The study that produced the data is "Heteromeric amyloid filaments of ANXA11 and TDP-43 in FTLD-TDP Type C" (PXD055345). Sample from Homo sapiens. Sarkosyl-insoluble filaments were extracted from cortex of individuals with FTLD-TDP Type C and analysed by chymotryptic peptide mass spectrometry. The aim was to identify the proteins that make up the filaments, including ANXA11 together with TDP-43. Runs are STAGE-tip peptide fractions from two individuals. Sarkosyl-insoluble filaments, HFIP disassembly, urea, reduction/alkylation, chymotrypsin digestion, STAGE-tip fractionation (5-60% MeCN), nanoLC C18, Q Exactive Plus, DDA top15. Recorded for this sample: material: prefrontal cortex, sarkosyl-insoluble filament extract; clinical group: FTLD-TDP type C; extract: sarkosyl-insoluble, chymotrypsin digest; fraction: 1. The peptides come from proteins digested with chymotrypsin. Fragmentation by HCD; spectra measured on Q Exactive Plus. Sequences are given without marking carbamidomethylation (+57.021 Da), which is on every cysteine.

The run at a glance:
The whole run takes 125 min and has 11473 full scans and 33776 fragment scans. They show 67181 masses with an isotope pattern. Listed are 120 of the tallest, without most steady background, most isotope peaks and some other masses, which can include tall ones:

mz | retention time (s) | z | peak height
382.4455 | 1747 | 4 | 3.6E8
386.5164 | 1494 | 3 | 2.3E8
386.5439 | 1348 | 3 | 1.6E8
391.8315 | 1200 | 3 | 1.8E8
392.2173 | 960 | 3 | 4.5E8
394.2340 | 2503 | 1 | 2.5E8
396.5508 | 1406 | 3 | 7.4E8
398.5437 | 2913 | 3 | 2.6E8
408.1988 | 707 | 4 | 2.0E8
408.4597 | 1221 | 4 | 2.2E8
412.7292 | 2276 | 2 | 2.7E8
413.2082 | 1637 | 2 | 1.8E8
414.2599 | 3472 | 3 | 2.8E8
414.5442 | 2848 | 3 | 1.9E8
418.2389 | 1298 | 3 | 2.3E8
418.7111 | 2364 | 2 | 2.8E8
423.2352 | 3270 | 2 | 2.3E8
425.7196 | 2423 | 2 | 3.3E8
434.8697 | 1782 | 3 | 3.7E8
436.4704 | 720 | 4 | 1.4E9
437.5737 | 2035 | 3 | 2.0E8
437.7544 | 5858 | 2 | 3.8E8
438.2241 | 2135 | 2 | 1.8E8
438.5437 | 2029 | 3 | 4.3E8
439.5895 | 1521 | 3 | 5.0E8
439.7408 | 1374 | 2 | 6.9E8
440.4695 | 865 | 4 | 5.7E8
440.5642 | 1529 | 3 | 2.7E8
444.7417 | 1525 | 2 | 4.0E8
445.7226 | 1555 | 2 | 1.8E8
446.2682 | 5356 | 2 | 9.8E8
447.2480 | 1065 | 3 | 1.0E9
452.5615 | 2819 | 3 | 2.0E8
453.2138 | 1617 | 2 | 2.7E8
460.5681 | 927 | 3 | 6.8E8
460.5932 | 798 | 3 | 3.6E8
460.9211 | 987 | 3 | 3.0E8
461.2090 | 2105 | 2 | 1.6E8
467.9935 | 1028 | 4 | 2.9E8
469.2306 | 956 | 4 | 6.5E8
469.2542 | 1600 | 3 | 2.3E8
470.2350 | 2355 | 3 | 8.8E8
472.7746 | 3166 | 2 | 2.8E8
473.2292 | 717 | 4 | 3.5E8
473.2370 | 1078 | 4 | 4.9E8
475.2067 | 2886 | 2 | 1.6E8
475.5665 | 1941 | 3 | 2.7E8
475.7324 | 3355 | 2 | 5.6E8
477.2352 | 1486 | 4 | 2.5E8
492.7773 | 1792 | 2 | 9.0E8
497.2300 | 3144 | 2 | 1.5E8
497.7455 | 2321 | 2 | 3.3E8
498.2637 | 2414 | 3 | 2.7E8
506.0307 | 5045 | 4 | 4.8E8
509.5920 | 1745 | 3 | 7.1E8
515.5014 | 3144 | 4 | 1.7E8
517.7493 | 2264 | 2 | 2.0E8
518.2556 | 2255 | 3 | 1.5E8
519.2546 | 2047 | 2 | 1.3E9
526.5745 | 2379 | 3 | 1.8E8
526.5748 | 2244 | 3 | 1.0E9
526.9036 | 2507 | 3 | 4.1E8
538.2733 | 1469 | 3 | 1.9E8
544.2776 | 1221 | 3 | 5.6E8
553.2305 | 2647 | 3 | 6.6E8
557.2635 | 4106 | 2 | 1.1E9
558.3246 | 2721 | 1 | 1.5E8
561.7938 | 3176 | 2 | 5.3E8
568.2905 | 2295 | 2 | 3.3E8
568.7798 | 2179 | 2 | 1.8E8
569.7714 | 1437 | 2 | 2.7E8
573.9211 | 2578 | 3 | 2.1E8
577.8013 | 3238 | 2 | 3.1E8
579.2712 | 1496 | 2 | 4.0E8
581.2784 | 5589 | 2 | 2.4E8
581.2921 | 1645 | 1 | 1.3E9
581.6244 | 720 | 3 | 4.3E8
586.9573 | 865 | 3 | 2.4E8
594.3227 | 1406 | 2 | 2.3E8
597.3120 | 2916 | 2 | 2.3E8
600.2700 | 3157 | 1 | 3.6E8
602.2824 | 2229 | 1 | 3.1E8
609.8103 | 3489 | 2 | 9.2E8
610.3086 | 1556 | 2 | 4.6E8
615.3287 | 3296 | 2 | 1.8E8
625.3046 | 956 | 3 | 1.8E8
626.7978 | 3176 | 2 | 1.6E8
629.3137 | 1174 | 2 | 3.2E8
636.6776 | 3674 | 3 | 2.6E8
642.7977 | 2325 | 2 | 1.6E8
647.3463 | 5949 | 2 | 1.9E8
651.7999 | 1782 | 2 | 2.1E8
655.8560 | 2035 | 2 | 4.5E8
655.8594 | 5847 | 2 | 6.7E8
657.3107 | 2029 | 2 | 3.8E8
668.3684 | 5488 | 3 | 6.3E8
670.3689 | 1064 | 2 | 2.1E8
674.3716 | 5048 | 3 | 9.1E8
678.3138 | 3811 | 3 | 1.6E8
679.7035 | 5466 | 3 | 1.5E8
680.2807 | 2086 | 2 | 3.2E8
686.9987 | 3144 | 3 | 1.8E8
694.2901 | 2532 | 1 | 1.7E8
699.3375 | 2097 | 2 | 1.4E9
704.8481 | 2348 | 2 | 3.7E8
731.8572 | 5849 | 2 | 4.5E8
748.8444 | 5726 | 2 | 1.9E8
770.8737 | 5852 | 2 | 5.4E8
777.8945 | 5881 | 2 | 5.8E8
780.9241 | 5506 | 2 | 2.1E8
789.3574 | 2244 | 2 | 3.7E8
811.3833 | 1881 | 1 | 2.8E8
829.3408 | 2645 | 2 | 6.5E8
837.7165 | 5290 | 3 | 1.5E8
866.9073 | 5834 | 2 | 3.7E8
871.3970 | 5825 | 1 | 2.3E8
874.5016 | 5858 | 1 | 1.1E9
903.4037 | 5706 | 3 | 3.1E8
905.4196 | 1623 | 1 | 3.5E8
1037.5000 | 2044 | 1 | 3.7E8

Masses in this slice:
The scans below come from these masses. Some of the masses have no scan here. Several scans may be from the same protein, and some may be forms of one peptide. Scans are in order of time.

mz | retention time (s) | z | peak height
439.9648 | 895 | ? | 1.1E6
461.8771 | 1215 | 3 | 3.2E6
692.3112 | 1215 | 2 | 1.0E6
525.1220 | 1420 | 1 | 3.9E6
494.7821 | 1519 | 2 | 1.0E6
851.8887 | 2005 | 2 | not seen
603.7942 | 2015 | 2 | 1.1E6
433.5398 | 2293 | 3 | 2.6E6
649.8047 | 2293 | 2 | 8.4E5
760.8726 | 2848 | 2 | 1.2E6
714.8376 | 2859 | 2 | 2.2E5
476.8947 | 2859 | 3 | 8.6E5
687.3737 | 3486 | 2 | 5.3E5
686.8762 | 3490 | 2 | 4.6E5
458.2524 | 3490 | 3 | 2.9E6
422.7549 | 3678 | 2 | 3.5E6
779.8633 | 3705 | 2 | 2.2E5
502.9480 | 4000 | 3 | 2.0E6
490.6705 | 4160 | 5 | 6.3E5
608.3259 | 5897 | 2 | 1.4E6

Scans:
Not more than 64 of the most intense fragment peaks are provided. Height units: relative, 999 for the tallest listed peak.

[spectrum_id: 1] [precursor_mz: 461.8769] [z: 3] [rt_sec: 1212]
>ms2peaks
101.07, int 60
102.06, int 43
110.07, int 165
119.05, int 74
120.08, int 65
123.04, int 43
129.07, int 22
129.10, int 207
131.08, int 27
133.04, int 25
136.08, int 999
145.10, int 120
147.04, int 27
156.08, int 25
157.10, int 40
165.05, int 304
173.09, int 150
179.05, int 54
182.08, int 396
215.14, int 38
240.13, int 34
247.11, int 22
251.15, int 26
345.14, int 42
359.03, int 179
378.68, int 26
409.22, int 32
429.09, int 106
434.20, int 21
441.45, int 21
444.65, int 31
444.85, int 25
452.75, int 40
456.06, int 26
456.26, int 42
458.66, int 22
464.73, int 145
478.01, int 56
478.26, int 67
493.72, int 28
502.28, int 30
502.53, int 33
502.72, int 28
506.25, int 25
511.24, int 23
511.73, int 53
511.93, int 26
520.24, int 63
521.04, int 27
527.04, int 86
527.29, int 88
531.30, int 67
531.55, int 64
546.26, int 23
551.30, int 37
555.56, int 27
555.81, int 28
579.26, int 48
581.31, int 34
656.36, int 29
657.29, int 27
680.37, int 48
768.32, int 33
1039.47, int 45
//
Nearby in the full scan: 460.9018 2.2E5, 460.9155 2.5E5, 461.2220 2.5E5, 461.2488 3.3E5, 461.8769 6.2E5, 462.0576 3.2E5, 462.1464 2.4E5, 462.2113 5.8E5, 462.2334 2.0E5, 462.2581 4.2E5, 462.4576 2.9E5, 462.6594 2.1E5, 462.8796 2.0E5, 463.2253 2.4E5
Ions assigned:
mz,ion
182.08,y1 +Y
345.14,y2 +Y
173.09,b2 +TA
409.22,b4 +VH
1039.47,b10
520.24,b10^2
511.24,b10-H2O^2
511.73,b10-NH3^2
145.10,a2
101.07,immonium Q
110.07,immonium H
136.08,immonium Y
Likeliest peptide: TAVHKDDSGQYY [90%]
Source protein: Junctional adhesion molecule C (JAM3, Q9BX67)

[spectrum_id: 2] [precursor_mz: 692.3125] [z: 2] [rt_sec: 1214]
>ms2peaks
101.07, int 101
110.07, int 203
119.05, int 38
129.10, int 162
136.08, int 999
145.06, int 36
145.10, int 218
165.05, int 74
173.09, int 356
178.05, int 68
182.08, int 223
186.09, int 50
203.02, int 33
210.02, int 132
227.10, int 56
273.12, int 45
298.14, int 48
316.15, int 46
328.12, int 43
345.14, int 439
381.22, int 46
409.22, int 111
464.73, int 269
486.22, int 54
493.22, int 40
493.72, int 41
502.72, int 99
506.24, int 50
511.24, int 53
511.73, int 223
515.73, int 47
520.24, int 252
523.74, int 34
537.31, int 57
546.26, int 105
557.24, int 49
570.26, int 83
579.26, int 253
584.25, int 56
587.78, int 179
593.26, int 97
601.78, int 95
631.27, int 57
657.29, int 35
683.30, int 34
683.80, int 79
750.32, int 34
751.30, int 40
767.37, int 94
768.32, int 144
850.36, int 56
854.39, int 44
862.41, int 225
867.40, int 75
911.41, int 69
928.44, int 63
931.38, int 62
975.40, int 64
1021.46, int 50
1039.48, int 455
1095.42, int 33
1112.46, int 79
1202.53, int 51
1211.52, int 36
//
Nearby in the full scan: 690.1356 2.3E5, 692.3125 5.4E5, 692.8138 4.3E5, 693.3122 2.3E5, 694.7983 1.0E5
The same neutral mass as scan 1, at another charge and at about the same time. The peaks in common include scan 1's b2, b4, b10, b10^2, y1 and y2.
Ions assigned:
mz,ion
182.08,y1 +Y
345.14,y2 +Y
975.40,y8
1112.46,y9 +H
1211.52,y10 +V
173.09,b2 +TA
409.22,b4 +VH
537.31,b5 +K
767.37,b7 +DD
854.39,b8 +S
911.41,b9 +G
1039.48,b10 +Q
520.24,b10^2
1202.53,b11 +Y
601.78,b11^2
1095.42,y9-NH3
1021.46,b10-H2O
511.24,b10-H2O^2
511.73,b10-NH3^2
593.26,b11-NH3^2
145.10,a2
381.22,a4
683.30,p-H2O^2
683.80,p-NH3^2
145.06,int(SG)
186.09,int(GQ)
273.12,int(SGQ)
101.07,immonium Q
110.07,immonium H
136.08,immonium Y
Likeliest peptide: TAVHKDDSGQYY [99%]
Source protein: Junctional adhesion molecule C (JAM3, Q9BX67)

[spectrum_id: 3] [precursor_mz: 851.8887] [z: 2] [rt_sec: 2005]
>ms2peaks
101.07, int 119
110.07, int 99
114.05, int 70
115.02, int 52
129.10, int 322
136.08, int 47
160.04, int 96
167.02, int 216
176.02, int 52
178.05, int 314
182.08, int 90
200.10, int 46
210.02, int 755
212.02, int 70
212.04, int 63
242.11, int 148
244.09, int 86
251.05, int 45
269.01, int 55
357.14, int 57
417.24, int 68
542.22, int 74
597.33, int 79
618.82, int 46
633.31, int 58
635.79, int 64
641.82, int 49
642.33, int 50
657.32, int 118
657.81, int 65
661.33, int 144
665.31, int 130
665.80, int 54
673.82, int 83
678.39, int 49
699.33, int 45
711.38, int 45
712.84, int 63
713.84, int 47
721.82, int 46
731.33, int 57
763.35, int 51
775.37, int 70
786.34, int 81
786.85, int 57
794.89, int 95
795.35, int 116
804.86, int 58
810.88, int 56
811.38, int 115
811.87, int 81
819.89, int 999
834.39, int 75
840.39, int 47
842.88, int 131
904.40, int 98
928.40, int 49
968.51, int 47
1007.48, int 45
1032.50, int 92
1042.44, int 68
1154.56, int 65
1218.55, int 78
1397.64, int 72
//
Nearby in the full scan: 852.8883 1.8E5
Ions assigned:
mz,ion
417.24,y3 +REL
661.33,y5 +PM[+15.9949]
775.37,y6 +N
904.40,y7 +E
1032.50,y8 +K
673.82,y11^2 +QGE
731.33,y12^2 +D
795.35,y13^2 +Q
114.05,b1 +[+42.0106]-A
242.11,b2 +Q
357.14,b3 +D
542.22,b5 +QG
928.40,b8 +EKE
1042.44,b9 +N
721.82,b12^2 +PM[+15.9949]R
786.34,b13^2 +E
597.33,y5-CH4SO
711.38,y6-CH4SO
968.51,y8-CH4SO
641.82,y11-CH4SO^2
665.31,y11-NH3^2
786.85,y13-NH3^2
819.89,p-CH4SO^2
842.88,p-H2O^2
101.07,immonium Q
642.33,y11-CH4SO^2 isotope
Likeliest peptide: [+42.0106]-AQDQGEKENPM[+15.9949]REL [99%]
Source protein: Large ribosomal subunit protein uL5 (RPL11, P62913)

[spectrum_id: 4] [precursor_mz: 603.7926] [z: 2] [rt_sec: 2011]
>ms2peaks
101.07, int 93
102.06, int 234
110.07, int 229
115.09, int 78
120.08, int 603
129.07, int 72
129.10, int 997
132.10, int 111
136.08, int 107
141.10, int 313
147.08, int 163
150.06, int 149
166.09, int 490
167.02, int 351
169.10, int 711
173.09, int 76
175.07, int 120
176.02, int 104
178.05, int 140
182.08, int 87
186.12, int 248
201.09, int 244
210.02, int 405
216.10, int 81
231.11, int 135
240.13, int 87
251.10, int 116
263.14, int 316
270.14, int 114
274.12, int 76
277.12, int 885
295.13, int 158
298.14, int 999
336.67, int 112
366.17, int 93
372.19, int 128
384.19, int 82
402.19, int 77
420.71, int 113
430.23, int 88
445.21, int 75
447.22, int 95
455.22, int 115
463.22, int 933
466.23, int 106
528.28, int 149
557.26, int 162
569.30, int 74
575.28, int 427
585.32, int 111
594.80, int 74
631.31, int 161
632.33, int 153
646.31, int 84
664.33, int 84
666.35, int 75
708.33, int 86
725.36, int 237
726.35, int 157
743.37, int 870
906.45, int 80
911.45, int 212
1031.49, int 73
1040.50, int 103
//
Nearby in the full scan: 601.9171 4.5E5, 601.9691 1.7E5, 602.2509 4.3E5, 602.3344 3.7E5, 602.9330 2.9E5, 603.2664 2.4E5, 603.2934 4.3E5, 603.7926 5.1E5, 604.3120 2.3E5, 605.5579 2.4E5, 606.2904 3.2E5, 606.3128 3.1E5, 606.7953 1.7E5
Ions assigned:
mz,ion
166.09,y1 +F
295.13,y2 +E
463.22,y4 +PA
631.31,y6 +PA
175.07,b2 +SS
447.22,b5 +GKS
575.28,b6 +Q
336.67,b7^2 +P
743.37,b8 +A
372.19,b8^2
420.71,b9^2 +P
911.45,b10 +A
1040.50,b11 +E
277.12,y2-H2O
445.21,y4-H2O
557.26,b6-H2O
725.36,b8-H2O
726.35,b8-NH3
147.08,a2
141.10,int(PA-CO)
169.10,int(PA)
173.09,int(AE-CO)
186.12,int(GK)
201.09,int(AE)
216.10,int(SQ)
240.13,int(APA)
298.14,int(PAE)
384.19,int(SQPA)
466.23,int(PAPAE)
101.07,immonium Q
102.06,immonium E
120.08,immonium F
Likeliest peptide: SSGKSQPAPAEF as its M+1 isotope [99%]
Source protein: 3-mercaptopyruvate sulfurtransferase (MPST, P25325)

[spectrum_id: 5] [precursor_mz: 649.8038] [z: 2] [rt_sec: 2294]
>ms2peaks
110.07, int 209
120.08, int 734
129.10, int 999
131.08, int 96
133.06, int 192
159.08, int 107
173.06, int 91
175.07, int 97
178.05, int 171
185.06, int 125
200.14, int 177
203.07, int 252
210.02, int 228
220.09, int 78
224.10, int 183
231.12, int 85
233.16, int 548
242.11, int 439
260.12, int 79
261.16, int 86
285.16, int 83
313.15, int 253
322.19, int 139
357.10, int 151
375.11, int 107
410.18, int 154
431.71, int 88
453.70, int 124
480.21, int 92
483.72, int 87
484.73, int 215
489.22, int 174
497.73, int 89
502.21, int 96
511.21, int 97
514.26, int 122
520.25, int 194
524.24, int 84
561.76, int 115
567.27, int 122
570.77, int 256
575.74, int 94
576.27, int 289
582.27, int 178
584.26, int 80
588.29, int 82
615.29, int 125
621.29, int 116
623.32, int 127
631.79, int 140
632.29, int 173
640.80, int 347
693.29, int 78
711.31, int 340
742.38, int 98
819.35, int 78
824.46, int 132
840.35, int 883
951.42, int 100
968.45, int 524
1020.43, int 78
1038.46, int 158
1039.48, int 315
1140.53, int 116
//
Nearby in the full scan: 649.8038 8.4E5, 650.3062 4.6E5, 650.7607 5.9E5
Ions assigned:
mz,ion
322.19,y2 +RF
582.27,y4 +ME
711.31,y5 +E
840.35,y6 +E
968.45,y7 +K
484.73,y7^2
1039.48,y8 +A
520.25,y8^2
1140.53,y9 +T
570.77,y9^2
621.29,y10^2 +T
159.08,b2 +GT
260.12,b3 +T
588.29,b6 +AKE
489.22,b9^2 +EME
567.27,b10^2 +R
951.42,y7-NH3
561.76,y9-H2O^2
242.11,b3-H2O
313.15,b4-H2O
480.21,b9-H2O^2
131.08,a2
640.80,p-H2O^2
200.14,int(AK)
120.08,immonium F
Likeliest peptide: GTTAKEEMERF [99%]
Source protein: Succinate dehydrogenase cytochrome b560 subunit, mitochondrial (SDHC, Q99643)

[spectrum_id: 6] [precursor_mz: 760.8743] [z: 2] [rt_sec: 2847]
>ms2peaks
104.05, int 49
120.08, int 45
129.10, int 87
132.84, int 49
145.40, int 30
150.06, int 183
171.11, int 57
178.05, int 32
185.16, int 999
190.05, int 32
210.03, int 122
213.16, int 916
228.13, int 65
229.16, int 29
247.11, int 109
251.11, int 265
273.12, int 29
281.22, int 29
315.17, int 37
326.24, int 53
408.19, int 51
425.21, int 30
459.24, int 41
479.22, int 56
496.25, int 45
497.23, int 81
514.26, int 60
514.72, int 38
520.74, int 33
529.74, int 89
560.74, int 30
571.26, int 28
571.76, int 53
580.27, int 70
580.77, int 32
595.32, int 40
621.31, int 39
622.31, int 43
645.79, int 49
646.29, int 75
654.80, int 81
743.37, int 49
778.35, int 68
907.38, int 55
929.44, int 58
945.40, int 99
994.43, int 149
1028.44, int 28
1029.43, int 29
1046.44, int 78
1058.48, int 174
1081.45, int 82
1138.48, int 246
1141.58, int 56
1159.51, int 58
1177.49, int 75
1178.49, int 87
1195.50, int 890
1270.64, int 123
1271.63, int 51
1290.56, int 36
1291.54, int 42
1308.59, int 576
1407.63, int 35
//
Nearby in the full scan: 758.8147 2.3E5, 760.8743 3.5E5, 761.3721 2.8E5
Ions assigned:
mz,ion
150.06,y1 +M
251.11,y2 +T
778.35,y6
907.38,y7 +E
994.43,y8 +S
1081.45,y9 +S
1138.48,y10 +G
1195.50,y11 +G
1308.59,y12 +I
654.80,y12^2
1407.63,y13 +V
213.16,b2 +LV
326.24,b3 +I
1141.58,b11
1270.64,b12 +E
560.74,y10-H2O^2
1177.49,y11-H2O
1178.49,y11-NH3
1290.56,y12-H2O
1291.54,y12-NH3
645.79,y12-H2O^2
646.29,y12-NH3^2
185.16,a2
171.11,int(IG)
228.13,int(IGG)
315.17,int(IGGS)
104.05,immonium M
Likeliest peptide: LVIGGSSERNQETM [99%]
Source protein: 2-hydroxyacyl-CoA lyase 1 (HACL1, Q9UJ83)

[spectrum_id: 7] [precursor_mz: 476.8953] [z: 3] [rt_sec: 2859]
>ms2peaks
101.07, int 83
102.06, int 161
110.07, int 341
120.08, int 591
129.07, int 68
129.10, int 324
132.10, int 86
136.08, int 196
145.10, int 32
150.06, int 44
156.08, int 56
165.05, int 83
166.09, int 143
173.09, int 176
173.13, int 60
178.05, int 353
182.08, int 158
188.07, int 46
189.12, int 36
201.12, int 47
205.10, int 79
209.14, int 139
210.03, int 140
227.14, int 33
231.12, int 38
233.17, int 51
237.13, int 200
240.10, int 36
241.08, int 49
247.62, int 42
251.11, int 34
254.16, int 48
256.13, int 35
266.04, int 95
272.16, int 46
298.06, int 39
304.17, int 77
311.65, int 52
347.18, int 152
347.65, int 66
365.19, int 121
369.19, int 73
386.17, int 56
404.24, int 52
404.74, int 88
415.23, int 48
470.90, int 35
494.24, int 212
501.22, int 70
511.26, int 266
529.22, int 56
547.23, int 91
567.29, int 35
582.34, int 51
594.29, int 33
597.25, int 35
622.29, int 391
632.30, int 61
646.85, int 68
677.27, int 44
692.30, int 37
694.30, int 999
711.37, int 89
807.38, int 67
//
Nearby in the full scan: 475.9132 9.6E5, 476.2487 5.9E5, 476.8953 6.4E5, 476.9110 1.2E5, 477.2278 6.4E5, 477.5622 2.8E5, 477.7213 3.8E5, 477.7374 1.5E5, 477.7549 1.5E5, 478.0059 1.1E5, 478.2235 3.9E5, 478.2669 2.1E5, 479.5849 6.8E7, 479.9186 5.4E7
Ions assigned:
mz,ion
166.09,y1 +F
597.25,y4 +RDC
694.30,y5 +P
347.65,y5^2
807.38,y6 +L
237.13,b2 +HV
365.19,b3 +Q
494.24,b4 +E
247.62,b4^2
622.29,b5 +Q
311.65,b5^2
632.30,b10^2
677.27,y5-NH3
347.18,b3-H2O
209.14,a2
254.16,int(PR)
369.19,int(PRD)
386.17,int(QEQ)
529.22,int(PRDC)
101.07,immonium Q
102.06,immonium E
110.07,immonium H
120.08,immonium F
Likeliest peptide: HVQEQLPRDCF [99%]
Source protein: 2-hydroxyacyl-CoA lyase 1 (HACL1, Q9UJ83)

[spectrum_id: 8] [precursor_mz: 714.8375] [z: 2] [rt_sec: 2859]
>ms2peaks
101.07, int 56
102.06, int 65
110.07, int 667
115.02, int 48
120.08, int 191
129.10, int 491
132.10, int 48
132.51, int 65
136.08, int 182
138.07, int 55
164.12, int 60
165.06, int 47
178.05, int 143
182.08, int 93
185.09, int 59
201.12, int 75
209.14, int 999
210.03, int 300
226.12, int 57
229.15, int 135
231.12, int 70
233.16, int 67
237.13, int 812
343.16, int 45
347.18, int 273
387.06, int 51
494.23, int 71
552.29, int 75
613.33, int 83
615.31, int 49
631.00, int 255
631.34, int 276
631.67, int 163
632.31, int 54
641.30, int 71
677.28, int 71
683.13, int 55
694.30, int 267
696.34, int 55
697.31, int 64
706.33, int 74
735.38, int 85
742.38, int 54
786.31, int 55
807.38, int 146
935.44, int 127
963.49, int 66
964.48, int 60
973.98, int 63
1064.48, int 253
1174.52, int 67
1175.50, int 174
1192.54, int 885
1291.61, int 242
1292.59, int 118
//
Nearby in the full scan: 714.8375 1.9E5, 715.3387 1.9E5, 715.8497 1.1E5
Same neutral mass as scan 7, in a different charge state and at about the same time. The peaks in common include scan 7's b2, b4, y5 and y6.
Ions assigned:
mz,ion
694.30,y5
807.38,y6 +L
935.44,y7 +Q
1064.48,y8 +E
1192.54,y9 +Q
1291.61,y10 +V
237.13,b2 +HV
494.23,b4 +QE
735.38,b6 +QL
552.29,b9^2 +PRD
677.28,y5-NH3
1174.52,y9-H2O
1175.50,y9-NH3
347.18,b3-H2O
209.14,a2
706.33,p-NH3^2
101.07,immonium Q
102.06,immonium E
110.07,immonium H
120.08,immonium F
Likeliest peptide: HVQEQLPRDCF [99%]
Source protein: 2-hydroxyacyl-CoA lyase 1 (HACL1, Q9UJ83)

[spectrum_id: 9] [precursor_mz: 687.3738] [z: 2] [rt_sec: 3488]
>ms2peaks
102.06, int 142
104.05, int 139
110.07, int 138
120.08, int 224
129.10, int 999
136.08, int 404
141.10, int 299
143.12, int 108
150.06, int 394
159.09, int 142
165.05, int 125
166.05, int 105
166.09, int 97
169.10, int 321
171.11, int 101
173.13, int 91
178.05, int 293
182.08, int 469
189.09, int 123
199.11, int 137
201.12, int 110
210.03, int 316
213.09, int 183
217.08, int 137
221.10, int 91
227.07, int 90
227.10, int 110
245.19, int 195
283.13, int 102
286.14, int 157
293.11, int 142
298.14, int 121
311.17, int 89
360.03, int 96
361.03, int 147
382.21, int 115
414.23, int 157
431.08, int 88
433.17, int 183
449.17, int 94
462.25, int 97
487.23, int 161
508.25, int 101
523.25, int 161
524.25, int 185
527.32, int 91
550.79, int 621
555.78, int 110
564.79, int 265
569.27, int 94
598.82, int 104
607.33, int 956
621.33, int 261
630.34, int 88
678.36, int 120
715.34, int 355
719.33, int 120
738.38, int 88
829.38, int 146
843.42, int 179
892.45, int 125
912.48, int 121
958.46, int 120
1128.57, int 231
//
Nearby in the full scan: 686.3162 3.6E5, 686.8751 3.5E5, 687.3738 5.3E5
Ions assigned:
mz,ion
245.19,y2 +IL
217.08,b2 +SE
487.23,b4 +NR
715.34,b6 +VE
958.46,b8 +KD
508.25,b9^2 +G
1128.57,b10 +L
564.79,b10^2
621.33,b11^2 +I
569.27,b5-NH3
555.78,b10-H2O^2
189.09,a2
678.36,p-NH3^2
102.06,immonium E
Likeliest peptide: SENRVEKDGLIL as its M+1 isotope [99%]
Source protein: Parkinson disease protein 7 (PARK7, Q99497)

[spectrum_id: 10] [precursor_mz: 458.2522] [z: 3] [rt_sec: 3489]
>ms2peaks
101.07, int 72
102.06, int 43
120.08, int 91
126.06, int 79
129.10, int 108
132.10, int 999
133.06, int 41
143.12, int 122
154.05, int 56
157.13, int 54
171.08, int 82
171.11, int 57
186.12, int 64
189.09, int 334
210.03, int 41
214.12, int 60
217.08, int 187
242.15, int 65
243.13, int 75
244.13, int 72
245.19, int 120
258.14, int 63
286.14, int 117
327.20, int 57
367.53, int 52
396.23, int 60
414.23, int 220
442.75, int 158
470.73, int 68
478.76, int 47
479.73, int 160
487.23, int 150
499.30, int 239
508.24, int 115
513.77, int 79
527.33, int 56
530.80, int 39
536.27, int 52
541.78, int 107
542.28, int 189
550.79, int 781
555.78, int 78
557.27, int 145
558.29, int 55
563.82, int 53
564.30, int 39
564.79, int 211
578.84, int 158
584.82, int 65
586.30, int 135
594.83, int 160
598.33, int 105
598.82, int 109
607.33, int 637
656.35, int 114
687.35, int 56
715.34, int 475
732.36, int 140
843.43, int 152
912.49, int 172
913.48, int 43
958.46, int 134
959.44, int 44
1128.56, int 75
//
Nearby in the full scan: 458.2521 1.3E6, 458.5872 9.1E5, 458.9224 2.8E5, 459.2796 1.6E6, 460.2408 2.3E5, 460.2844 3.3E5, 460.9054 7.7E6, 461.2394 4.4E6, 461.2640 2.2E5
Ions assigned:
mz,ion
132.10,y1 +L
245.19,y2 +I
578.84,y10^2
217.08,b2 +SE
487.23,b4 +NR
586.30,b5 +V
715.34,b6 +E
843.43,b7 +K
958.46,b8 +D
479.73,b8^2
508.24,b9^2 +G
1128.56,b10 +L
564.79,b10^2
470.73,b8-H2O^2
555.78,b10-H2O^2
189.09,a2
687.35,a6
286.14,int(DGL)
414.23,int(KDGL)
102.06,immonium E
Likeliest peptide: SENRVEKDGLIL [99%]
Source protein: Parkinson disease protein 7 (PARK7, Q99497)

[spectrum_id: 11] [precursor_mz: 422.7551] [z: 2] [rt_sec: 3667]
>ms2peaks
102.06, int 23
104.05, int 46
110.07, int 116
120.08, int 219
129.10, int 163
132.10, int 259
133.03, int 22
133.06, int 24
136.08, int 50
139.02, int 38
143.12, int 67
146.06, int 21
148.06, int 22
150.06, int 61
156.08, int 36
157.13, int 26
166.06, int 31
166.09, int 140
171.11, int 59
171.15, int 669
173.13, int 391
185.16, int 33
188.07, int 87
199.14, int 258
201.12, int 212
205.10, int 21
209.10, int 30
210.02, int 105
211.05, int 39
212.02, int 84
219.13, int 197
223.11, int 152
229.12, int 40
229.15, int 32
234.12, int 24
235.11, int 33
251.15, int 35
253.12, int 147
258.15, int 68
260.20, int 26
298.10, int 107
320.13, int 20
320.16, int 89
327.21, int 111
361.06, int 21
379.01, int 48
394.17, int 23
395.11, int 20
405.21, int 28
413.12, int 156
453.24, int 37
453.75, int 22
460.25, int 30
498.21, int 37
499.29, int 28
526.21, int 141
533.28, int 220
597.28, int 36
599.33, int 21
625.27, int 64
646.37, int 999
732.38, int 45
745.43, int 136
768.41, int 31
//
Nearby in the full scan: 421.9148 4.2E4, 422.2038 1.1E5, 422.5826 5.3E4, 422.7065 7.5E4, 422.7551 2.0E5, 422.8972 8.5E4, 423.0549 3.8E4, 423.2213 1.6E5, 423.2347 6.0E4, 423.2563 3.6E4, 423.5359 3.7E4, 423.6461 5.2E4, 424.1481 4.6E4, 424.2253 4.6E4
Ions assigned:
mz,ion
166.09,y1 +F
223.11,y2 +G
320.16,y3 +P
533.28,y5 +GR
646.37,y6 +L
745.43,y7 +V
199.14,b2 +VV
205.10,y2-H2O
171.15,a2
143.12,int(LG-CO)
171.11,int(LG)
327.21,int(LGR)
120.08,immonium F
Likeliest peptide: VVLGRPGF [99%]
Source protein: Large ribosomal subunit protein uL5 (RPL11, P62913)

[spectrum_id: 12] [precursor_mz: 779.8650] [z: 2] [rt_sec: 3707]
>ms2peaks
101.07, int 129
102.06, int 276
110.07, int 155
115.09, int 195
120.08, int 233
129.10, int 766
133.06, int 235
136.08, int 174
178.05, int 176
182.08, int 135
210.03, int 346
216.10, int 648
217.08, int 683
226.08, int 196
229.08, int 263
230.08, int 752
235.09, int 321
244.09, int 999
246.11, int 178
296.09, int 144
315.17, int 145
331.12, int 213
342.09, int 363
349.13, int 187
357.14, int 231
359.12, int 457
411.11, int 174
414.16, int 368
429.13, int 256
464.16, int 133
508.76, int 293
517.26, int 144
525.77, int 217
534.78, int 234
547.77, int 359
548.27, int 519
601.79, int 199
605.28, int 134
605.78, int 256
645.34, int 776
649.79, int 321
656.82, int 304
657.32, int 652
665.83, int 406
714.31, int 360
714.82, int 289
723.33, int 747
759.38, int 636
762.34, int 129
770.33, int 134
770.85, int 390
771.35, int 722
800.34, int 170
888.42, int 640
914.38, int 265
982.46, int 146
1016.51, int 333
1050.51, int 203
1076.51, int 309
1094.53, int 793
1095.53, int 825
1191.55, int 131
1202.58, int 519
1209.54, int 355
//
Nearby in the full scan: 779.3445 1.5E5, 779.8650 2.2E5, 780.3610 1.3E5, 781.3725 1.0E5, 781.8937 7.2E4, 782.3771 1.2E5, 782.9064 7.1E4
Ions assigned:
mz,ion
645.34,y5
759.38,y6 +N
888.42,y7 +E
1016.51,y8 +K
508.76,y8^2
1202.58,y10 +GE
601.79,y10^2
665.83,y11^2 +Q
723.33,y12^2 +D
229.08,b2 +[+42.0106]-AD
357.14,b3 +Q
414.16,b4 +G
800.34,b7 +EKE
914.38,b8 +N
649.79,b11^2 +PMR
714.31,b12^2 +E
656.82,y11-H2O^2
657.32,y11-NH3^2
714.82,y12-NH3^2
770.85,p-H2O^2
771.35,p-NH3^2
315.17,int(GEK)
101.07,immonium Q
102.06,immonium E
Likeliest peptide: [+42.0106]-ADQGEKENPMREL [99%]
Source protein: a variant or close relative of Large ribosomal subunit protein uL5 (RPL11, P62913)

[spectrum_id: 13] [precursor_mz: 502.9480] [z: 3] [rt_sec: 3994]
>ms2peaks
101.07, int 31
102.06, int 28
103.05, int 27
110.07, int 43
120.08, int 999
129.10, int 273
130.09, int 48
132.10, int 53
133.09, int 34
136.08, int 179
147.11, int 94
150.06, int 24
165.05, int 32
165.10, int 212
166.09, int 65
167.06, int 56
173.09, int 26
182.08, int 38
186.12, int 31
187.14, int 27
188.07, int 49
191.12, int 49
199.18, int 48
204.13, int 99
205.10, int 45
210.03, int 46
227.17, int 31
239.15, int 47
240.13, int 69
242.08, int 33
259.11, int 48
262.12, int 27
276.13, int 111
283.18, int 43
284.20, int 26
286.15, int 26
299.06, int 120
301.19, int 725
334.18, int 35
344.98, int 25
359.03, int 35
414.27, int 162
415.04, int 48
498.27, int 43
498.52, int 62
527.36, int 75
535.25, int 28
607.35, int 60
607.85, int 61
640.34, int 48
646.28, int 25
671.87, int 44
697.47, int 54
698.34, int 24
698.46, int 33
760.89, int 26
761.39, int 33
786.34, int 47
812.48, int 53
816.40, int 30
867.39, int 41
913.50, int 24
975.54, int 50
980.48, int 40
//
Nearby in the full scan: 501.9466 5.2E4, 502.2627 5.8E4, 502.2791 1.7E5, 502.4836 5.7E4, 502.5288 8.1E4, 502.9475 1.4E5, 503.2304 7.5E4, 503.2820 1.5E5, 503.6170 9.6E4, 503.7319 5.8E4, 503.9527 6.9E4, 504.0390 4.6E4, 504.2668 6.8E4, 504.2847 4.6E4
Ions assigned:
mz,ion
147.11,y1 +K
204.13,y2 +G
301.19,y3 +P
414.27,y4 +L
527.36,y5 +I
697.47,y7 +GI
812.48,y8 +D
975.54,y9 +Y
276.13,b2 +FQ
867.39,b7
980.48,b8 +I
129.10,y1-H2O
130.09,y1-NH3
186.12,y2-H2O
283.18,y3-H2O
607.35,y11-H2O^2
607.85,y11-NH3^2
671.87,y12-NH3^2
259.11,b2-NH3
199.18,int(II-CO)
227.17,int(II)
284.20,int(GII)
535.25,int(QKYD)
101.07,immonium Q
120.08,immonium F
136.08,immonium Y
Likeliest peptide: FQQKYDGIILPGK [99%]
Source protein: Large ribosomal subunit protein uL5 (RPL11, P62913)

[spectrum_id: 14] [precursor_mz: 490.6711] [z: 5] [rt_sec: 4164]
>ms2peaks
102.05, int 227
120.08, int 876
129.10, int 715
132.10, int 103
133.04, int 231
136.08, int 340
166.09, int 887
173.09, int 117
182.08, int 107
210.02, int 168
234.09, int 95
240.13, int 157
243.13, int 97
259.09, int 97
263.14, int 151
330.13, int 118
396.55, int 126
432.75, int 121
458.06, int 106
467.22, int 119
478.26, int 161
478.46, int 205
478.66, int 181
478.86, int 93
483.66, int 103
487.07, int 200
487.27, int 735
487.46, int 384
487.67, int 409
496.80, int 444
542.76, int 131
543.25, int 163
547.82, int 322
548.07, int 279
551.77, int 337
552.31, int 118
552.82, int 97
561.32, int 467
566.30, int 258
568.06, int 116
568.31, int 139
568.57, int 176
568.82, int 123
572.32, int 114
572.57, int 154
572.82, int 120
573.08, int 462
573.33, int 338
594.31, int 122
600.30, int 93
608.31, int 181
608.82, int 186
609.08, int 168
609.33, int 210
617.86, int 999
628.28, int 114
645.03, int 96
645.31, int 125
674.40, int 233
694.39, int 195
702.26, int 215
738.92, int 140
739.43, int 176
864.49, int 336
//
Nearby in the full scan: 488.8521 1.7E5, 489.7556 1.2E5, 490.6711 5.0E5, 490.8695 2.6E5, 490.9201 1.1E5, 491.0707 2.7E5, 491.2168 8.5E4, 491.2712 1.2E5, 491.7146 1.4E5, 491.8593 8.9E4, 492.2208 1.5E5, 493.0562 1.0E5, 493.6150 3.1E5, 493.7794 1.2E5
Ions assigned:
mz,ion
182.08,y1 +Y
467.22,y3 +RE
566.30,y4 +V
694.39,y5 +K
864.49,y7 +GL
432.75,y7^2
496.80,y8^2 +K
561.32,y9^2 +E
617.86,y10^2 +L
674.40,y11^2 +I
738.92,y12^2 +E
645.03,y17^3
645.31,b6
551.77,b10^2
608.31,b11^2 +I
552.31,y9-H2O^2
628.28,b6-NH3
542.76,b10-H2O^2
543.25,b10-NH3^2
133.04,a1
234.09,a2
487.07,p-H2O^5
487.27,p-NH3^5
243.13,int(EI)
259.09,int(EE)
330.13,int(AEE)
102.05,immonium E
136.08,immonium Y
487.46,p-NH3^5 isotope
487.67,p-NH3^5 2nd isotope
Likeliest peptide: CTVRGAKAEEILEKGLKVREY [99%]
Source protein: Large ribosomal subunit protein uL5 (RPL11, P62913)

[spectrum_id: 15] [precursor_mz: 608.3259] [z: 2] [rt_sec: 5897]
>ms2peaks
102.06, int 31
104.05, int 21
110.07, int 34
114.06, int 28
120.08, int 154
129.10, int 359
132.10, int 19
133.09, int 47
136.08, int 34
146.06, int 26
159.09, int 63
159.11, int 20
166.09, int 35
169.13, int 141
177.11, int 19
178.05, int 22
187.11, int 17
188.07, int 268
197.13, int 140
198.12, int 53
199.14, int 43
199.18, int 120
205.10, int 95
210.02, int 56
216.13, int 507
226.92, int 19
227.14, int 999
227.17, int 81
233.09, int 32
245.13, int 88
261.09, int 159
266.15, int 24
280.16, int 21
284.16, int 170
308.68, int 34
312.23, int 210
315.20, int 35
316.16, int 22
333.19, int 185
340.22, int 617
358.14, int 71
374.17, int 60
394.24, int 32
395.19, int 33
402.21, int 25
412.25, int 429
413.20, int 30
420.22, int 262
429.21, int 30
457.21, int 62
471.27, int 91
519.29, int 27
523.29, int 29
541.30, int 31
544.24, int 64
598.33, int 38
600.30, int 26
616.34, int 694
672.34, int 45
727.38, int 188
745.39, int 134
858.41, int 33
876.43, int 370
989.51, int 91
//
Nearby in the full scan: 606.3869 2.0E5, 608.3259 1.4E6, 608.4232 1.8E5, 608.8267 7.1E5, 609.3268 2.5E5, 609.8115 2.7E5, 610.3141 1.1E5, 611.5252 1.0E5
Ions assigned:
mz,ion
205.10,y1 +W
333.19,y2 +K
420.22,y3 +S
519.29,y4 +V
616.34,y5 +P
308.68,y5^2
745.39,y6 +E
876.43,y7 +M
989.51,y8 +I
114.06,b1 +[+42.0106]-A
227.14,b2 +L
340.22,b3 +I
471.27,b4 +M
600.30,b5 +E
316.16,y2-NH3
402.21,y3-H2O
598.33,y5-H2O
727.38,y6-H2O
858.41,y7-H2O
199.14,a2
312.23,a3
159.11,int(VS-CO)
169.13,int(PV-CO)
187.11,int(VS)
197.13,int(PV)
198.12,int(SK-H2O)
216.13,int(SK)
233.09,int(ME-CO)
245.13,int(IM)
261.09,int(ME)
266.15,int(PVS-H2O)
284.16,int(PVS)
315.20,int(VSK)
358.14,int(MEP)
374.17,int(IME)
412.25,int(PVSK)
413.20,int(EPVS)
457.21,int(MEPV)
102.06,immonium E
104.05,immonium M
159.09,immonium W
Likeliest peptide: [+42.0106]-ALIMEPVSKW [99%]
Source protein: Connector enhancer of kinase suppressor of ras 2 (CNKSR2, Q8WXI2)

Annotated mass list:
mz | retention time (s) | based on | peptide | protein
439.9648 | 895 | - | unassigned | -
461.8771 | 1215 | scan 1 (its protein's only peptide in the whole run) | TAVHKDDSGQYY | JAM3 (rests on one peptide)
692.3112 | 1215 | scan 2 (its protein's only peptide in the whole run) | TAVHKDDSGQYY | JAM3 (rests on one peptide)
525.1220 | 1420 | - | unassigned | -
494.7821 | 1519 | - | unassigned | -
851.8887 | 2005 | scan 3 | [+42.0106]-AQDQGEKENPM[+15.9949]REL | RPL11
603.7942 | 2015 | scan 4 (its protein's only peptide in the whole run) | SSGKSQPAPAEF as its M+1 isotope | MPST (rests on one peptide)
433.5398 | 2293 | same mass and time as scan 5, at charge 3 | GTTAKEEMERF | SDHC
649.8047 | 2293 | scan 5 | GTTAKEEMERF | SDHC
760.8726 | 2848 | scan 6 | LVIGGSSERNQETM | HACL1
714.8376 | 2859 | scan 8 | HVQEQLPRDCF | HACL1
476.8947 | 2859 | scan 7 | HVQEQLPRDCF | HACL1
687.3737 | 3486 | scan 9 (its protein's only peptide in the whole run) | SENRVEKDGLIL as its M+1 isotope | PARK7 (rests on one peptide)
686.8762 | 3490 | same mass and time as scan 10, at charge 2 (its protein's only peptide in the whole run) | SENRVEKDGLIL | PARK7 (rests on one peptide)
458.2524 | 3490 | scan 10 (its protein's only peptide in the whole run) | SENRVEKDGLIL | PARK7 (rests on one peptide)
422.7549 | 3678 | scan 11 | VVLGRPGF | RPL11
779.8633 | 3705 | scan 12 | [+42.0106]-ADQGEKENPMREL | a variant or close relative of RPL11
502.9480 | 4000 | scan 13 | FQQKYDGIILPGK | RPL11
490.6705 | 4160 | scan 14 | CTVRGAKAEEILEKGLKVREY | RPL11
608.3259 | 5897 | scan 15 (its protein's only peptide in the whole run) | [+42.0106]-ALIMEPVSKW | CNKSR2 (rests on one peptide)

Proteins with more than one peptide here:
- Scans 3, 11, 12, 13 and 14: 5 peptides of Large ribosomal subunit protein uL5 (RPL11, P62913) or of its close relatives.
- Scans 6, 7 and 8: 2 peptides of 2-hydroxyacyl-CoA lyase 1 (HACL1, Q9UJ83). These scans cover residues 106-119 and 383-393 of its 578 residues.